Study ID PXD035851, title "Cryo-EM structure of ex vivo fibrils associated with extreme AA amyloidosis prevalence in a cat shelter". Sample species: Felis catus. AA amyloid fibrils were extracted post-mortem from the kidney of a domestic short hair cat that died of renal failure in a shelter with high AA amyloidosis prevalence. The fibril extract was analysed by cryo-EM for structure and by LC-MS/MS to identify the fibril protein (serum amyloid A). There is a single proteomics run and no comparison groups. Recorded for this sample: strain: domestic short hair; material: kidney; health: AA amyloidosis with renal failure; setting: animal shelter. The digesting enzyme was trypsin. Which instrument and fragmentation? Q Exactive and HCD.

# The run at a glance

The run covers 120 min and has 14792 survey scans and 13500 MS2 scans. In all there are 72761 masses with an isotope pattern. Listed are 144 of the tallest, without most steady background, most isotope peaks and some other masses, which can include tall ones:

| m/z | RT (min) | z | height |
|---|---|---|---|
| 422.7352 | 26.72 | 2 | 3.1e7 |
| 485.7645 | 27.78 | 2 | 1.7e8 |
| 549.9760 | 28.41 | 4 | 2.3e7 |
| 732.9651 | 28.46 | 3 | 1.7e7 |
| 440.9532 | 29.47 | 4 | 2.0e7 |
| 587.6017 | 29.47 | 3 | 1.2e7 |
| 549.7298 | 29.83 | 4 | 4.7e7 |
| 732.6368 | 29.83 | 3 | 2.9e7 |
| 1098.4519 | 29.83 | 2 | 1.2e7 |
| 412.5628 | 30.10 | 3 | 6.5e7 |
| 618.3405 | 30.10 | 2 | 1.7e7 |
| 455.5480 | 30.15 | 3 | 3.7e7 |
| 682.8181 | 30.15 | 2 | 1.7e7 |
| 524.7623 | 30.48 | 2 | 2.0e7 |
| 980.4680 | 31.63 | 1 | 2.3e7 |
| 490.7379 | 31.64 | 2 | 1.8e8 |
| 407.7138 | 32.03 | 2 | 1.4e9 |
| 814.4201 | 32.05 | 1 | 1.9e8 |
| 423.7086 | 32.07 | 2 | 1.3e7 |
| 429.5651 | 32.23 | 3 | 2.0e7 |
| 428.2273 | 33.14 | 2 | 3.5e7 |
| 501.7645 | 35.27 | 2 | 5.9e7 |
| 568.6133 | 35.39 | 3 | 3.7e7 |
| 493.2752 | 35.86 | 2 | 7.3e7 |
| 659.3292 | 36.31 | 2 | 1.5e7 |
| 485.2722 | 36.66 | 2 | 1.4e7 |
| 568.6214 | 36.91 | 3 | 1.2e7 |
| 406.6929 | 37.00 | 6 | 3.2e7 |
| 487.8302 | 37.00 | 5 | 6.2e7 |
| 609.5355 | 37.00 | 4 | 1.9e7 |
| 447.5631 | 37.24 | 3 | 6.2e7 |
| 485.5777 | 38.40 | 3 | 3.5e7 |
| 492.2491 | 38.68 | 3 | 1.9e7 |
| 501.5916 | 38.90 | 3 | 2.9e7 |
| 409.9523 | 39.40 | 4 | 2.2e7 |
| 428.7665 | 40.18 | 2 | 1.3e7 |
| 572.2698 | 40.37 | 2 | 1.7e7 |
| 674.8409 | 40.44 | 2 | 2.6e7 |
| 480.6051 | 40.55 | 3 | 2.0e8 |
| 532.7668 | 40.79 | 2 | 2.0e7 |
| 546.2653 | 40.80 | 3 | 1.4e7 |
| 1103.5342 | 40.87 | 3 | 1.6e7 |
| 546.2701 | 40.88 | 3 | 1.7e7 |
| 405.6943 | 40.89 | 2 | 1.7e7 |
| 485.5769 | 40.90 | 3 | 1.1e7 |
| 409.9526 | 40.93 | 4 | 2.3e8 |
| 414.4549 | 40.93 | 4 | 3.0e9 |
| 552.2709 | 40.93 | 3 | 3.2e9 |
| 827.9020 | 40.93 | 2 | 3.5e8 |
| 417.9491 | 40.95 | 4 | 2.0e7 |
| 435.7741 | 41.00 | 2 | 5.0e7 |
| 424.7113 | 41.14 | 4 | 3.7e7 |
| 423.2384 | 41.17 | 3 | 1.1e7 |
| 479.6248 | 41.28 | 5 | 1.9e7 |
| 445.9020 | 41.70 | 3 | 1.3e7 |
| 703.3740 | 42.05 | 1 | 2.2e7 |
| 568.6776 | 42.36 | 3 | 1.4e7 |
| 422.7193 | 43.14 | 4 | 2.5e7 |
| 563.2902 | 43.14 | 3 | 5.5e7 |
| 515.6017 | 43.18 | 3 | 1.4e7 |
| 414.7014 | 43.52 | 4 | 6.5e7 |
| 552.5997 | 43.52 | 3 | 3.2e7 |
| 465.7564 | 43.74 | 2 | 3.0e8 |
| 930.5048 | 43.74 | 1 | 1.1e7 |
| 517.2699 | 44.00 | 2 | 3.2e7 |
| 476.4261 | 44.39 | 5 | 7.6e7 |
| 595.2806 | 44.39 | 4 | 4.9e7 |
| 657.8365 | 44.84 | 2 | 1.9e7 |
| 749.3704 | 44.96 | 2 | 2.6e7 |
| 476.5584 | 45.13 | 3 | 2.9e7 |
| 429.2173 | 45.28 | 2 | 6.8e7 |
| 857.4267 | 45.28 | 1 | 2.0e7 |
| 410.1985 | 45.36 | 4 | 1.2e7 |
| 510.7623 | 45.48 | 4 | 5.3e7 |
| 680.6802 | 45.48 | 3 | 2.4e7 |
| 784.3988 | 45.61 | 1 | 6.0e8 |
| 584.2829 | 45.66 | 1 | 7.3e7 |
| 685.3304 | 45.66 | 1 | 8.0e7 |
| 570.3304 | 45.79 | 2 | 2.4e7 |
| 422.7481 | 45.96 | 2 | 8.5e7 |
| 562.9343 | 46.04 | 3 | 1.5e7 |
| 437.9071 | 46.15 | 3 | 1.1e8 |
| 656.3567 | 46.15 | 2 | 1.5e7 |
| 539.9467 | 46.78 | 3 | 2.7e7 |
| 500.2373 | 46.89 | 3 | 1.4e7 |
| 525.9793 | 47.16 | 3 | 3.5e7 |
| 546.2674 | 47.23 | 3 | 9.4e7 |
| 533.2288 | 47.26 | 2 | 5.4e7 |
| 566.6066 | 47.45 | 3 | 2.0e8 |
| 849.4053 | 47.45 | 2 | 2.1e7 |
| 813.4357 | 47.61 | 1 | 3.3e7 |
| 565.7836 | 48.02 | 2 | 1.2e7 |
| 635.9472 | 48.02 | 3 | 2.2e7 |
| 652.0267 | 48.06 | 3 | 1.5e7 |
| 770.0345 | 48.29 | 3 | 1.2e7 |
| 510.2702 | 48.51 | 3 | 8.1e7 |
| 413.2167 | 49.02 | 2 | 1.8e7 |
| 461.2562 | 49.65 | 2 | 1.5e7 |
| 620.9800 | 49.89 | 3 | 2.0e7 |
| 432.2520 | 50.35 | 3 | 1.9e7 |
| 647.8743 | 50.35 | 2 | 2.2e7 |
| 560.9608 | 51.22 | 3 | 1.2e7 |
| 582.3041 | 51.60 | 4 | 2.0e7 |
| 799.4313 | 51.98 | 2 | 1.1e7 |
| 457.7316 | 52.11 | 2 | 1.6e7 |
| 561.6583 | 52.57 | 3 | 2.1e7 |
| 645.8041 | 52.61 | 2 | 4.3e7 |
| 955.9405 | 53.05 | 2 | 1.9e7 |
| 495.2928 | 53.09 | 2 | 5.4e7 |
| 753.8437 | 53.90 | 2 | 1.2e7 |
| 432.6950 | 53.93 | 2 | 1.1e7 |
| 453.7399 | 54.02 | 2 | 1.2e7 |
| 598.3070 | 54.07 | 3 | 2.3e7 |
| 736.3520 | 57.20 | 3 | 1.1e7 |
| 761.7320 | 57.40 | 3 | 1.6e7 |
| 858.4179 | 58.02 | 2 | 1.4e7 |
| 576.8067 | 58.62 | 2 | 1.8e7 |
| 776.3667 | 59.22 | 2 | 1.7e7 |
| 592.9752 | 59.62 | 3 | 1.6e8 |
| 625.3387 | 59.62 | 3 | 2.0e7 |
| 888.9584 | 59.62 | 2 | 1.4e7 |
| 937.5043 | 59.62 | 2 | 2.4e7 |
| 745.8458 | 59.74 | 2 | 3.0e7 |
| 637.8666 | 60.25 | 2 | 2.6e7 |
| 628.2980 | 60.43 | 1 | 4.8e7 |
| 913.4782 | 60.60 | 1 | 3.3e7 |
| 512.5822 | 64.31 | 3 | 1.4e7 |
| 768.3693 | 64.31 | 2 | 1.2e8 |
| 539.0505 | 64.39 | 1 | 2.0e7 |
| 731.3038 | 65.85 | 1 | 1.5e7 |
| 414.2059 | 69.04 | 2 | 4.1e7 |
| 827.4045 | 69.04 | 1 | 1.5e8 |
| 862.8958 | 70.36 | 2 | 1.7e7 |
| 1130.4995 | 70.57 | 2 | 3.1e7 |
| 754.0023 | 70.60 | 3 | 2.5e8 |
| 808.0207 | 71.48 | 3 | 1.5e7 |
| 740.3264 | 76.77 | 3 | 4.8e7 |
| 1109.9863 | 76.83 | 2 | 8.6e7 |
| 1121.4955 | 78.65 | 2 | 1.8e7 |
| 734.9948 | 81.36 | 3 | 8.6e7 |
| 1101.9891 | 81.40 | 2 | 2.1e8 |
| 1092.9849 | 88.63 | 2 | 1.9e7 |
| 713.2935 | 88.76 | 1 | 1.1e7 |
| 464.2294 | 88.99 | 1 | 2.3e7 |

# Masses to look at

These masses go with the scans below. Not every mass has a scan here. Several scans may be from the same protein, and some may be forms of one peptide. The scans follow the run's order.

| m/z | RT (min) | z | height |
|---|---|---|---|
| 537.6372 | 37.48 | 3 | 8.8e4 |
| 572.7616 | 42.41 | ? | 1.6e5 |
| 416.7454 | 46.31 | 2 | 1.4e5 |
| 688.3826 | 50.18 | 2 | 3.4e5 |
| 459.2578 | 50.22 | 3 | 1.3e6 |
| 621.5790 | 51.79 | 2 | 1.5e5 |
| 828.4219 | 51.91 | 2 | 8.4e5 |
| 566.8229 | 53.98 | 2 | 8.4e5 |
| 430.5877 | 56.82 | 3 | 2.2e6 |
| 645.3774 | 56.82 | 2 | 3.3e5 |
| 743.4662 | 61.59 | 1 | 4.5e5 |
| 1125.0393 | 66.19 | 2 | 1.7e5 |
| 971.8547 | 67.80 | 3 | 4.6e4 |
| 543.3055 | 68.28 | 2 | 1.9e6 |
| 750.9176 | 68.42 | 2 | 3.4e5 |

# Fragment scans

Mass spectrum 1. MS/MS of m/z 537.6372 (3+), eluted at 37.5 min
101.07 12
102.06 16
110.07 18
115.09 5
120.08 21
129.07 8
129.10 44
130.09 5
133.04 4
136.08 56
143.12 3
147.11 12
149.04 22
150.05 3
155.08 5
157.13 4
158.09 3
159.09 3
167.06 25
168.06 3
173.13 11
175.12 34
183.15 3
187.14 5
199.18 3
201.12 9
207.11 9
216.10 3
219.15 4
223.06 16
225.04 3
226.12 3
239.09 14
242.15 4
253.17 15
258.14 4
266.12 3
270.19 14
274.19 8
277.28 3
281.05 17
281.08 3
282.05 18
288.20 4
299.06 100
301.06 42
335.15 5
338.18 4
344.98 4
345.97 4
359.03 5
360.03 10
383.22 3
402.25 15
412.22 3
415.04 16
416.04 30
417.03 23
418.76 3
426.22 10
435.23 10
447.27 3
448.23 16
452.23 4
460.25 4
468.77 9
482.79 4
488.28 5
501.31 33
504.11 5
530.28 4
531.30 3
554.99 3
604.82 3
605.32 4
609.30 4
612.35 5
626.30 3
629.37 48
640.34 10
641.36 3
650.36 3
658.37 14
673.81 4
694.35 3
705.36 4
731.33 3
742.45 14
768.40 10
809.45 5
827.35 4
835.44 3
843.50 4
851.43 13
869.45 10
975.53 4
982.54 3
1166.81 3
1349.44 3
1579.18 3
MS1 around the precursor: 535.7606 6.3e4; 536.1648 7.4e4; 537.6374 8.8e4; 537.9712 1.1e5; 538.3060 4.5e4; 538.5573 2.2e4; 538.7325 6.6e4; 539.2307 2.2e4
Labelled peaks: y1 = 175.12; y2 = 274.19; y3 = 402.25; y4 = 501.31; y5 = 629.37; y6 = 742.45; y7 = 843.50; b2 = 270.19; b6 = 640.34; b7 = 768.40; b8 = 869.45; b8++ = 435.23; b9 = 982.54; y1-NH3 = 158.09; y5-NH3 = 612.35; b2-NH3 = 253.17; b8-H2O = 851.43; b8-H2O++ = 426.22; imm Q = 101.07; imm E = 102.06
Peptide candidates: {"LRPGSEQTLQVQVR": "99%"}
Protein: Integrin beta (ITGB6, A0ABI7Z4E5)

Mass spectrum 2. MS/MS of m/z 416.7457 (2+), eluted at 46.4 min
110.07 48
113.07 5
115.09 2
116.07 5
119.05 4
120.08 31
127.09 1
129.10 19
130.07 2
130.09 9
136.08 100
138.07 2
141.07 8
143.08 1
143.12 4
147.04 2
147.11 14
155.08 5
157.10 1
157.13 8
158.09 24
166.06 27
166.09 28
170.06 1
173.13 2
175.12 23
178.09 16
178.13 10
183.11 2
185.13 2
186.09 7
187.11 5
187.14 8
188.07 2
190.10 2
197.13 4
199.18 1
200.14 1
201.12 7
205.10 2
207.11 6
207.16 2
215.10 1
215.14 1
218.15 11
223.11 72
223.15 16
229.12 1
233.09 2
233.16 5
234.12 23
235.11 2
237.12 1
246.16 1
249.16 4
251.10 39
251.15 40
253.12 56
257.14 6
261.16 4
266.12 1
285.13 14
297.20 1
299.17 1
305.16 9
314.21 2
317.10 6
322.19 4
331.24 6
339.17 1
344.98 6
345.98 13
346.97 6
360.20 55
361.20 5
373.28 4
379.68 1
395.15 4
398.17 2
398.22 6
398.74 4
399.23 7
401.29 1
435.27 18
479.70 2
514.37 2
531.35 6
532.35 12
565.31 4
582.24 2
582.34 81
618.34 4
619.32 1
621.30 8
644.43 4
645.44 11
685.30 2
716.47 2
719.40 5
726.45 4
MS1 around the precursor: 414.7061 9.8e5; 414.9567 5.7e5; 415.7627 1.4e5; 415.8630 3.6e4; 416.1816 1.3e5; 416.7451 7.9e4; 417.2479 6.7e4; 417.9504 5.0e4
Labelled peaks: y1 = 147.11; y2 = 261.16; y3 = 398.22; y5 = 582.34; y6 = 719.40; y6++ = 360.20; b2 = 251.15; b4 = 435.27; y1-H2O = 129.10; y1-NH3 = 130.09; y5-NH3 = 565.31; a2 = 223.15; HLA internal = 322.19; imm H = 110.07
Peptide candidates: {"LHLAHNK": "90%"}
Protein: non-specific serine/threonine protein kinase (LRRK2, A0ABI7Z8W9)

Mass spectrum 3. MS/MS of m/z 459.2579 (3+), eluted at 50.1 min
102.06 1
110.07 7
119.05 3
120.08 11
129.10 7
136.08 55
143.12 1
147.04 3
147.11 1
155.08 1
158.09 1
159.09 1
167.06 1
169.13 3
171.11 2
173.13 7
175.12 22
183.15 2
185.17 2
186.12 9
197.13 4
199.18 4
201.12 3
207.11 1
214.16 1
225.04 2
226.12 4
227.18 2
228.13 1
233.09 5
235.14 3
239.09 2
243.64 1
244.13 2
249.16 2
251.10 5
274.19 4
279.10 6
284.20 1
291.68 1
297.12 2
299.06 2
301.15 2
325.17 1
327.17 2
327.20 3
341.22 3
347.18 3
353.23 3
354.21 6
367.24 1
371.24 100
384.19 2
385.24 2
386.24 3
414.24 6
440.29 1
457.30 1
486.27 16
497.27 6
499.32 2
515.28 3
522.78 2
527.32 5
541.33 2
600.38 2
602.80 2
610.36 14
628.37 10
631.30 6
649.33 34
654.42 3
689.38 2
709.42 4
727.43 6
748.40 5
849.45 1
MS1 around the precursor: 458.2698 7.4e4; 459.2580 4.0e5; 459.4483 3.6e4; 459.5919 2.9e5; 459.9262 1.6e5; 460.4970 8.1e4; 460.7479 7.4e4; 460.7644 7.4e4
Labelled peaks: y1 = 175.12; y2 = 274.19; y3 = 371.24; y3++ = 186.12; y4 = 486.27; y4++ = 243.64; y5 = 649.33; y5++ = 325.17; y6 = 748.40; y7 = 849.45; b2 = 244.13; b3 = 301.15; b4 = 414.24; b5 = 527.32; b6 = 628.37; b7 = 727.43; y1-NH3 = 158.09; y3-H2O = 353.23; y3-NH3 = 354.21; b2-H2O = 226.12; b6-H2O = 610.36; b7-H2O = 709.42; a4 = 386.24; a5 = 499.32; GI-CO internal = 143.12; PV-CO internal = 169.13; GI internal = 171.11; TV-CO internal = 173.13; PV internal = 197.13; IL-CO internal = 199.18; TV internal = 201.12; IL internal = 227.18; YD-CO internal = 251.10; YD internal = 279.10; GIL internal = 284.20; GILT internal = 385.24; imm Y = 136.08
Peptide candidates: {"DKGILTVYDPVR": "99%"}
Protein: Lysosome-associated membrane glycoprotein 2 (LAMP2, A0ABI7VVB5)

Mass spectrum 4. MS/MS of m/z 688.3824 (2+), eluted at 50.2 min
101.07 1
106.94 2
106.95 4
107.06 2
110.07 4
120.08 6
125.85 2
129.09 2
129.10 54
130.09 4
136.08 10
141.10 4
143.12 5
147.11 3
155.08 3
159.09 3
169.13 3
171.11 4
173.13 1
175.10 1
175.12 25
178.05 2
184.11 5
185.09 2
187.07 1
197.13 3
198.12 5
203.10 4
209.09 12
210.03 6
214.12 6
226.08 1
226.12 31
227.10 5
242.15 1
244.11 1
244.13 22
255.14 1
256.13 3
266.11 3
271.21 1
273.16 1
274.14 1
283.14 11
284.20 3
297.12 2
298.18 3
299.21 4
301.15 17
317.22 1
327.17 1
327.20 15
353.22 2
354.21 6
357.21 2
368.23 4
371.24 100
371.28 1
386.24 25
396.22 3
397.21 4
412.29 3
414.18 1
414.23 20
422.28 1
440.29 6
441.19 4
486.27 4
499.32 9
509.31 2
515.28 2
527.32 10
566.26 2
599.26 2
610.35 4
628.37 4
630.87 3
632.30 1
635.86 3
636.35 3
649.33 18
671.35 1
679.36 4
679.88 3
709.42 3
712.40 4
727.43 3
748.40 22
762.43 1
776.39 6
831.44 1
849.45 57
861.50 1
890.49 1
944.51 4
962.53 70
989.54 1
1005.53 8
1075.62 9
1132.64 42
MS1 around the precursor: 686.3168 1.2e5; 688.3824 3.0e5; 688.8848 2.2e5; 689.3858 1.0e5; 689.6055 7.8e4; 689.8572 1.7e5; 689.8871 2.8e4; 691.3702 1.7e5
Same neutral mass as scan 3, in a different charge state and at about the same time. Recurring here: that scan's b5, b6, y1, y3, y4, y5, y6 and y7.
Labelled peaks: y1 = 175.12; y3 = 371.24; y4 = 486.27; y5 = 649.33; y6 = 748.40; y7 = 849.45; y8 = 962.53; y9 = 1075.62; y10 = 1132.64; y11++ = 630.87; b2 = 244.13; b3 = 301.15; b4 = 414.23; b5 = 527.32; b6 = 628.37; b8 = 890.49; b9 = 1005.53; y3-NH3 = 354.21; y5-NH3 = 632.30; y7-H2O = 831.44; b2-H2O = 226.12; b2-NH3 = 227.10; b3-H2O = 283.14; b4-H2O = 396.22; b4-NH3 = 397.21; b5-H2O = 509.31; b6-H2O = 610.35; b7-H2O = 709.42; a3 = 273.16; a4 = 386.24; a5 = 499.32; GI-CO internal = 143.12; PV-CO internal = 169.13; GI internal = 171.11; PV internal = 197.13; GIL internal = 284.20; KGI internal = 299.21; KGIL internal = 412.29; imm Y = 136.08
Peptide candidates: {"DKGILTVYDPVR": "99%"}
Protein: Lysosome-associated membrane glycoprotein 2 (LAMP2, A0ABI7VVB5)

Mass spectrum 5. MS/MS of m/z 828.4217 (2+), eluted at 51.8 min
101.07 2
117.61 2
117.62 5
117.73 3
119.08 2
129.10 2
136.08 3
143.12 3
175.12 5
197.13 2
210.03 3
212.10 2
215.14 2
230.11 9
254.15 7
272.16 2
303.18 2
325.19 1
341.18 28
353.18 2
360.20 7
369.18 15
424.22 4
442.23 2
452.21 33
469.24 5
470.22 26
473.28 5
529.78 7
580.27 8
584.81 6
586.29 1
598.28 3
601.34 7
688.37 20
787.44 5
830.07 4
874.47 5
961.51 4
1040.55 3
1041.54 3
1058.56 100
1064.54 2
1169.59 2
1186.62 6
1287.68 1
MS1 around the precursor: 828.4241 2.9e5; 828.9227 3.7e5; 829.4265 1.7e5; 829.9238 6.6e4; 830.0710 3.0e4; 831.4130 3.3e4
Labelled peaks: none
Peptide candidates: no reliable match

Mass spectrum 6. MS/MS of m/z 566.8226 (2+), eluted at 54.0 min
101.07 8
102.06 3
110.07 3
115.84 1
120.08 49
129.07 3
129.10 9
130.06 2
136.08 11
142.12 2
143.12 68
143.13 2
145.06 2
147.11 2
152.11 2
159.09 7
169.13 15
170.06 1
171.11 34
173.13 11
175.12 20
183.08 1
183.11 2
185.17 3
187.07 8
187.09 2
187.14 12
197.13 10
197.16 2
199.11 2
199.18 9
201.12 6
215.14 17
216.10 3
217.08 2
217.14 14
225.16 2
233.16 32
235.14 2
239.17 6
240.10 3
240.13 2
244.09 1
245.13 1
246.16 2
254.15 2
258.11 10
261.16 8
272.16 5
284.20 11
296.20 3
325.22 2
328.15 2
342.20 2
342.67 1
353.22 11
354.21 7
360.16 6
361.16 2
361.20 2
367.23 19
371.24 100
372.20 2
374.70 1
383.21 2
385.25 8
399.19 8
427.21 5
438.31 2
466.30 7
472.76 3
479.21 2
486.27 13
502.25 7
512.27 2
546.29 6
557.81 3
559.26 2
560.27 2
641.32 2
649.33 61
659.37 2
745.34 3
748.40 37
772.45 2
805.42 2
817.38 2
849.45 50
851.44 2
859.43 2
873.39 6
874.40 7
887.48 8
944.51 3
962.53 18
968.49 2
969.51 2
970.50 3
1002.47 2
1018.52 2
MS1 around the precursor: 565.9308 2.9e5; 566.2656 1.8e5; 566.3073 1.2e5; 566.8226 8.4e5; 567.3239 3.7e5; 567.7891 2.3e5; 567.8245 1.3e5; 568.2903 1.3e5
Against scan 4, this peptide measures about 243.12 Da lighter. The peaks in common include that scan's y1, y3, y4, y5, y6, y7 and y8. Moved by the same mass: scan 4's b4 to 171.11 (b2 here), b5 to 284.20 (b3 here), b6 to 385.25 (b4 here).
Labelled peaks: y1 = 175.12; y3 = 371.24; y4 = 486.27; y5 = 649.33; y6 = 748.40; y6++ = 374.70; y7 = 849.45; y8 = 962.53; b2 = 171.11; b3 = 284.20; b4 = 385.25; y3-NH3 = 354.21; y8-H2O = 944.51; y8-H2O++ = 472.76; b4-H2O = 367.23; b5-H2O = 466.30; a2 = 143.12; p-H2O++ = 557.81; PV-CO internal = 169.13; TV-CO internal = 173.13; TV-H2O internal = 183.11; LT-CO internal = 187.14; PV internal = 197.13; TV internal = 201.12; LT internal = 215.14; imm Y = 136.08
Peptide candidates: {"GILTVYDPVR": "99%"}
Protein: Lysosome-associated membrane glycoprotein 2 (LAMP2, A0ABI7VVB5)
Likely also present: IMDLLGDQVK [z=2] - y1 = 147.11; b2 = 245.13; b3 = 360.16; y5 = 546.29; y6 = 659.37; y7 = 772.45; y8 = 887.48; y9 = 1018.52

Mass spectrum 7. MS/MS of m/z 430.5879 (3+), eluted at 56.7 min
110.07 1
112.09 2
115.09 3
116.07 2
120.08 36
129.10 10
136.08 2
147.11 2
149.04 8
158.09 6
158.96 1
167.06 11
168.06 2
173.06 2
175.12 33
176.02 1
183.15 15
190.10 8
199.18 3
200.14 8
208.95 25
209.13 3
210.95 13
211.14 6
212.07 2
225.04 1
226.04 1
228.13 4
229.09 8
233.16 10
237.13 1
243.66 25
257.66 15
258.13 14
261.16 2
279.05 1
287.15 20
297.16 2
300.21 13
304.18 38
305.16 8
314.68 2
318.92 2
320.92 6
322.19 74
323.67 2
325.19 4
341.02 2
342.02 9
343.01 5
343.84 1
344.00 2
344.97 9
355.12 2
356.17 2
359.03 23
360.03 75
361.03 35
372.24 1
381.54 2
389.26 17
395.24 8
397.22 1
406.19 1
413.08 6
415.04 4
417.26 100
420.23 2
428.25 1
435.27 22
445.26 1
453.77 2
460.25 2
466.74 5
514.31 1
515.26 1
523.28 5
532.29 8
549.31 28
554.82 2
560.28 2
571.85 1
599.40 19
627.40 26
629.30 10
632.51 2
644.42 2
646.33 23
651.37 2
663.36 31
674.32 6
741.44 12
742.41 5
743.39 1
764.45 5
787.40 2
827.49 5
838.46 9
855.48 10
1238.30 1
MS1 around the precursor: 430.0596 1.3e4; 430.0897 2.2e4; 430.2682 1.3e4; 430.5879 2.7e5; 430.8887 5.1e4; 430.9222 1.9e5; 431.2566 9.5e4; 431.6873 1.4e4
Labelled peaks: y1 = 175.12; y2 = 322.19; y3 = 435.27; y4 = 549.31; y5 = 663.36; b2 = 304.18; b3 = 417.26; b3++ = 209.13; b4 = 514.31; b4++ = 257.66; b5 = 627.40; b6 = 741.44; b7 = 855.48; b7++ = 428.25; y1-NH3 = 158.09; y4-NH3 = 532.29; y5-NH3 = 646.33; y5-NH3++ = 323.67; b2-NH3 = 287.15; b7-NH3 = 838.46; a3 = 389.26; a5 = 599.40; a7 = 827.49; IP-CO internal = 183.15; LN-CO internal = 200.14; IP internal = 211.14; LN internal = 228.13; NN internal = 229.09; IF-CO internal = 233.16; IF internal = 261.16; PLN internal = 325.19; imm R-NH3 = 112.09; imm F = 120.08
Peptide candidates: {"FRIPLNNIFR": "99%"}
Protein: Lysosome-associated membrane glycoprotein 2 (LAMP2, A0ABI7VVB5)

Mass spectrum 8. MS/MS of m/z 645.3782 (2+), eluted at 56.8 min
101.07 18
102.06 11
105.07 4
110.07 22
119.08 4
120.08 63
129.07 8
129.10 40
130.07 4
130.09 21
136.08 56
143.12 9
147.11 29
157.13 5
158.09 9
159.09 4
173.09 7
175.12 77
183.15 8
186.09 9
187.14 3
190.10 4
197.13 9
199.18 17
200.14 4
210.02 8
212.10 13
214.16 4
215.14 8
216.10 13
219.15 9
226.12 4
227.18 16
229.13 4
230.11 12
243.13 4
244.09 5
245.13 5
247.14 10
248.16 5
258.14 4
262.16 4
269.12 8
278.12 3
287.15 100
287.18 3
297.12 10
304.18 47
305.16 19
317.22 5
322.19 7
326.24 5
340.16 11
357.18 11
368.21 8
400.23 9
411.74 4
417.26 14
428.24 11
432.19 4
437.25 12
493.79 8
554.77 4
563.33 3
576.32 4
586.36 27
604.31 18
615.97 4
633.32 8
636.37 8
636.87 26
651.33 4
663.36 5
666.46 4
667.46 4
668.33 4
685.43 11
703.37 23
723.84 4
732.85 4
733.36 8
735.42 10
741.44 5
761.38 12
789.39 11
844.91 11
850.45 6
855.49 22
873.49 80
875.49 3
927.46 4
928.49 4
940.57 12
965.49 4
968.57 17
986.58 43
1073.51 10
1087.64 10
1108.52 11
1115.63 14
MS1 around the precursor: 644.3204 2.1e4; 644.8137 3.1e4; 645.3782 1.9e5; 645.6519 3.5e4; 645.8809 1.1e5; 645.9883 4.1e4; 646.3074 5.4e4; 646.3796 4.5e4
The same neutral mass as scan 7, in a different charge state and at about the same time. Shared peaks include scan 7's b2, b3, b6, b7, b7++, y1, y2 and y5.
Labelled peaks: y1 = 175.12; y2 = 322.19; y5 = 663.36; y7 = 873.49; y7++ = 437.25; y8 = 986.58; y8++ = 493.79; b2 = 304.18; b3 = 417.26; b6 = 741.44; b7 = 855.49; b7++ = 428.24; b8 = 968.57; b9 = 1115.63; y1-NH3 = 158.09; y2-NH3 = 305.16; y9-NH3++ = 563.33; b2-NH3 = 287.15; b3-NH3 = 400.23; a8 = 940.57; a9 = 1087.64; p-H2O++ = 636.37; p-NH3++ = 636.87; imm F = 120.08
Peptide candidates: {"FRIPLNNIFR": "99%"}
Protein: Lysosome-associated membrane glycoprotein 2 (LAMP2, A0ABI7VVB5)

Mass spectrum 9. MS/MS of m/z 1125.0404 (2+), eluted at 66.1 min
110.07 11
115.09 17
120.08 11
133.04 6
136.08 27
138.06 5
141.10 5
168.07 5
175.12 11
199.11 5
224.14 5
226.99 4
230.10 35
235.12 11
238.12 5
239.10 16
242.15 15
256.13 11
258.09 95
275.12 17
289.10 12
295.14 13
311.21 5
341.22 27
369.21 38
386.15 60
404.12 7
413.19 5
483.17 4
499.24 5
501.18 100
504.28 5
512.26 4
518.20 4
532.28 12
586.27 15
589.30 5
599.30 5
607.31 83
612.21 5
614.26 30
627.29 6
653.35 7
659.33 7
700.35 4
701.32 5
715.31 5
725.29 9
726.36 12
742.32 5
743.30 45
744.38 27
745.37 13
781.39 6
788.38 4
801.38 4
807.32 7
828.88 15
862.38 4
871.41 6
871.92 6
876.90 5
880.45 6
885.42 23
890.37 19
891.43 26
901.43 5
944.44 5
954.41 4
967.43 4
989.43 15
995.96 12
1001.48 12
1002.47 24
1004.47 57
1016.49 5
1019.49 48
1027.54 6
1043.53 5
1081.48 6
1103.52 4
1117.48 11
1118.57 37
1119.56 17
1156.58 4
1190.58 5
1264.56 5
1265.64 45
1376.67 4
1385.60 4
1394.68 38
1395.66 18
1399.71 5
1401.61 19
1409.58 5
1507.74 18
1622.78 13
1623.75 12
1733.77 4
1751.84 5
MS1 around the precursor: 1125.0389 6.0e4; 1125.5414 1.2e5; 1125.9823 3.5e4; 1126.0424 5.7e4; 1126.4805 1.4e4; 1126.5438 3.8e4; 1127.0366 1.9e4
Labelled peaks: none
Peptide candidates: unidentified

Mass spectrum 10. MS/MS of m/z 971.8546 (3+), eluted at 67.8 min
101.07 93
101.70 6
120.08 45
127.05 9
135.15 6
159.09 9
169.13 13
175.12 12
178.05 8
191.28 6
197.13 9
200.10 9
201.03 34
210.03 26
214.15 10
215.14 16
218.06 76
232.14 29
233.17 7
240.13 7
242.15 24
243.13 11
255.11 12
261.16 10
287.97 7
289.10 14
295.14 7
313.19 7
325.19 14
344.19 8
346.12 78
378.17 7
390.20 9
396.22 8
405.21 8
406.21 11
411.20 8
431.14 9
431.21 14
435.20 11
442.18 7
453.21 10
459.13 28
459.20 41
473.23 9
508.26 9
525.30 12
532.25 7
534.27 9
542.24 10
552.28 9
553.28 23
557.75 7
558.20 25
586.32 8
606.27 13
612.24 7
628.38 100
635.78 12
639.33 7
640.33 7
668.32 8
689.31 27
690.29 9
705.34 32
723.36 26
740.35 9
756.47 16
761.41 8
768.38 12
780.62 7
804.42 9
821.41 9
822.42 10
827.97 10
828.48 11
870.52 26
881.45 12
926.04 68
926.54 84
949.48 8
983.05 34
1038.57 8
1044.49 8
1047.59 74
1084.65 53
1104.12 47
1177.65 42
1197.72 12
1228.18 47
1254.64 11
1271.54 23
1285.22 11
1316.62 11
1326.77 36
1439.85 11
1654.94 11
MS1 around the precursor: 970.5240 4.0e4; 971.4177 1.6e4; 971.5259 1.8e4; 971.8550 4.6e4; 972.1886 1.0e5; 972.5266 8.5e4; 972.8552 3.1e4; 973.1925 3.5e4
Labelled peaks: y1 = 175.12; y2 = 232.14; y6 = 628.38; y7 = 756.47; y8 = 870.52; y10 = 1084.65; y11 = 1197.72; y12 = 1326.77; y13 = 1439.85; y15 = 1654.94; y15++ = 827.97; y17++ = 926.04; y18++ = 983.05; y19++ = 1047.59; y20++ = 1104.12; y21++ = 1177.65; y22++ = 1228.18; b2 = 218.06; b3 = 346.12; b4 = 459.20; y19-H2O++ = 1038.57; b4-NH3 = 442.18; b5-H2O = 542.24; b6-H2O = 689.31; b6-NH3 = 690.29; a4 = 431.21; PV-CO internal = 169.13; PV internal = 197.13; QL-CO internal = 214.15; LT internal = 215.14; FI-CO internal = 233.17; QL internal = 242.15; IE internal = 243.13; FI internal = 261.16; C[+57.0215]Q internal = 289.10; TNK internal = 344.19; FIE internal = 390.20; imm Q = 101.07; imm F = 120.08; y15++ 13C = 828.48; y17++ 13C = 926.54
Peptide candidates: {"GC[+57.0215]QLTFIENPVSQIEILTNKPLSVGR": "99%"}
Protein: Integrin beta (ITGB6, A0ABI7Z4E5)

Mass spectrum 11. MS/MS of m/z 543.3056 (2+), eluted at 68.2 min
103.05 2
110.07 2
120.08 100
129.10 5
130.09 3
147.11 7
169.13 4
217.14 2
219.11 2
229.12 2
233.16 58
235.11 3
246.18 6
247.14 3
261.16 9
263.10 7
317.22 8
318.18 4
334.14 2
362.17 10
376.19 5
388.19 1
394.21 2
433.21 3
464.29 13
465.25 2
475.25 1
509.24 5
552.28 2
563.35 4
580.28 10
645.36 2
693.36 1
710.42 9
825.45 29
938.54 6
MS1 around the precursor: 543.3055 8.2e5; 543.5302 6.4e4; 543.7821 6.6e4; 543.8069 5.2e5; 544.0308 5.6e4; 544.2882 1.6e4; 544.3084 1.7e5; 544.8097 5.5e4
Labelled peaks: y1 = 147.11; y2 = 246.18; y3 = 317.22; y4 = 464.29; y5 = 563.35; y6 = 710.42; y7 = 825.45; y8 = 938.54; b2 = 261.16; b3 = 376.19; y1-H2O = 129.10; y1-NH3 = 130.09; a2 = 233.16; FA internal = 219.11; LD internal = 229.12; DF-CO internal = 235.11; FV internal = 247.14; DF internal = 263.10; VFA internal = 318.18; DFV internal = 362.17; FVF internal = 394.21; FVFA internal = 465.25; LDFV internal = 475.25; DFVF internal = 509.24; imm F = 120.08
Peptide candidates: {"FLDFVFAVK": "99%"}
Protein: Lysosome-associated membrane glycoprotein 2 (LAMP2, A0ABI7VVB5)

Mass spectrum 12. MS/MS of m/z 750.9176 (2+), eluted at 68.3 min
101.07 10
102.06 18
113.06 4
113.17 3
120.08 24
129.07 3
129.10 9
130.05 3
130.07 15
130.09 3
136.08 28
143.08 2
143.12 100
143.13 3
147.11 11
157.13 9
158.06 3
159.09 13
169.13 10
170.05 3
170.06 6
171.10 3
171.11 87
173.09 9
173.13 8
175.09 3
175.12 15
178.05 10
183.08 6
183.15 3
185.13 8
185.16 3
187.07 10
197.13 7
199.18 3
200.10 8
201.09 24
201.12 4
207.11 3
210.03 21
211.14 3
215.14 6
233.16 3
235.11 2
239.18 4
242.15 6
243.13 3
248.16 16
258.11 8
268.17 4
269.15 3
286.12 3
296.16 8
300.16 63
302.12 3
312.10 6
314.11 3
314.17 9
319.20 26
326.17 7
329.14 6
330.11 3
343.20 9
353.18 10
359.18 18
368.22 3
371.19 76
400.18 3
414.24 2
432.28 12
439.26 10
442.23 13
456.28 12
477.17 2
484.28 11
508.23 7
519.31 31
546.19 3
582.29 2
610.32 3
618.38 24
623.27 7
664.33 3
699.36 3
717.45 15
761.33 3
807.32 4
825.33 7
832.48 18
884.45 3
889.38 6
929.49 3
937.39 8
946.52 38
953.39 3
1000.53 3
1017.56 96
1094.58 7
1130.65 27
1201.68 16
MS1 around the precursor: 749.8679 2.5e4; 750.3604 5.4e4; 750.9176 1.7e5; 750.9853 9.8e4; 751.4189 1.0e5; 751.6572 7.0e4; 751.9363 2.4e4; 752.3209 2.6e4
Labelled peaks: y1 = 147.11; y2 = 248.16; y3 = 319.20; y4 = 432.28; y5 = 519.31; y6 = 618.38; y7 = 717.45; y8 = 832.48; y9 = 946.52; y10 = 1017.56; y11 = 1130.65; y12 = 1201.68; b2 = 171.11; b3 = 300.16; b4 = 371.19; b5 = 484.28; y1-H2O = 129.10; y1-NH3 = 130.09; y9-NH3 = 929.49; y10-NH3 = 1000.53; b4-H2O = 353.18; a2 = 143.12; a4 = 343.20; a5 = 456.28; AI-CO internal = 157.13; AT internal = 173.09; SL-CO internal = 173.13; EA-H2O internal = 183.08; AI internal = 185.13; EA internal = 201.09; SL internal = 201.12; LE-CO internal = 215.14; LE internal = 243.13; LEA-H2O internal = 296.16; LEA internal = 314.17; NDV internal = 329.14; ANDV internal = 400.18; imm E = 102.06
Peptide candidates: {"GLEAIANDVVSLATK": "99%"}
Protein: Acetyltransferase component of pyruvate dehydrogenase complex (DLAT, A0ABI7ZC99)

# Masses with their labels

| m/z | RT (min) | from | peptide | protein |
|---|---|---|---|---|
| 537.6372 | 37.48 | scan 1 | LRPGSEQTLQVQVR | ITGB6 |
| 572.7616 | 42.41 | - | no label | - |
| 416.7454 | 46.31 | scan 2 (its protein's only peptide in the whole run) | LHLAHNK | LRRK2 (rests on one peptide) |
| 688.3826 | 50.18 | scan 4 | DKGILTVYDPVR | LAMP2 |
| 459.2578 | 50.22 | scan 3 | DKGILTVYDPVR | LAMP2 |
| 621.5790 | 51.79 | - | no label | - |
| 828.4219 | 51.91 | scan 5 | no label | - |
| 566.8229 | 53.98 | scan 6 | GILTVYDPVR | LAMP2 |
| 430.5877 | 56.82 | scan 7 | FRIPLNNIFR | LAMP2 |
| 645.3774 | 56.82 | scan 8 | FRIPLNNIFR | LAMP2 |
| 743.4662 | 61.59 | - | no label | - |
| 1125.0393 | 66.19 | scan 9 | no label | - |
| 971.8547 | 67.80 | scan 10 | GC[+57.0215]QLTFIENPVSQIEILTNKPLSVGR | ITGB6 |
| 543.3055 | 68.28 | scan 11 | FLDFVFAVK | LAMP2 |
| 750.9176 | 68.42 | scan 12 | GLEAIANDVVSLATK | DLAT |

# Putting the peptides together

- Scans 1 and 10: 2 peptides of Integrin beta (ITGB6, A0ABI7Z4E5). These scans cover residues 89-114 and 133-146 of its 808 residues.
- Scans 3, 4, 6, 7, 8 and 11: 4 peptides of Lysosome-associated membrane glycoprotein 2 (LAMP2, A0ABI7VVB5). These scans cover residues 189-210 and 340-348 of its 516 residues.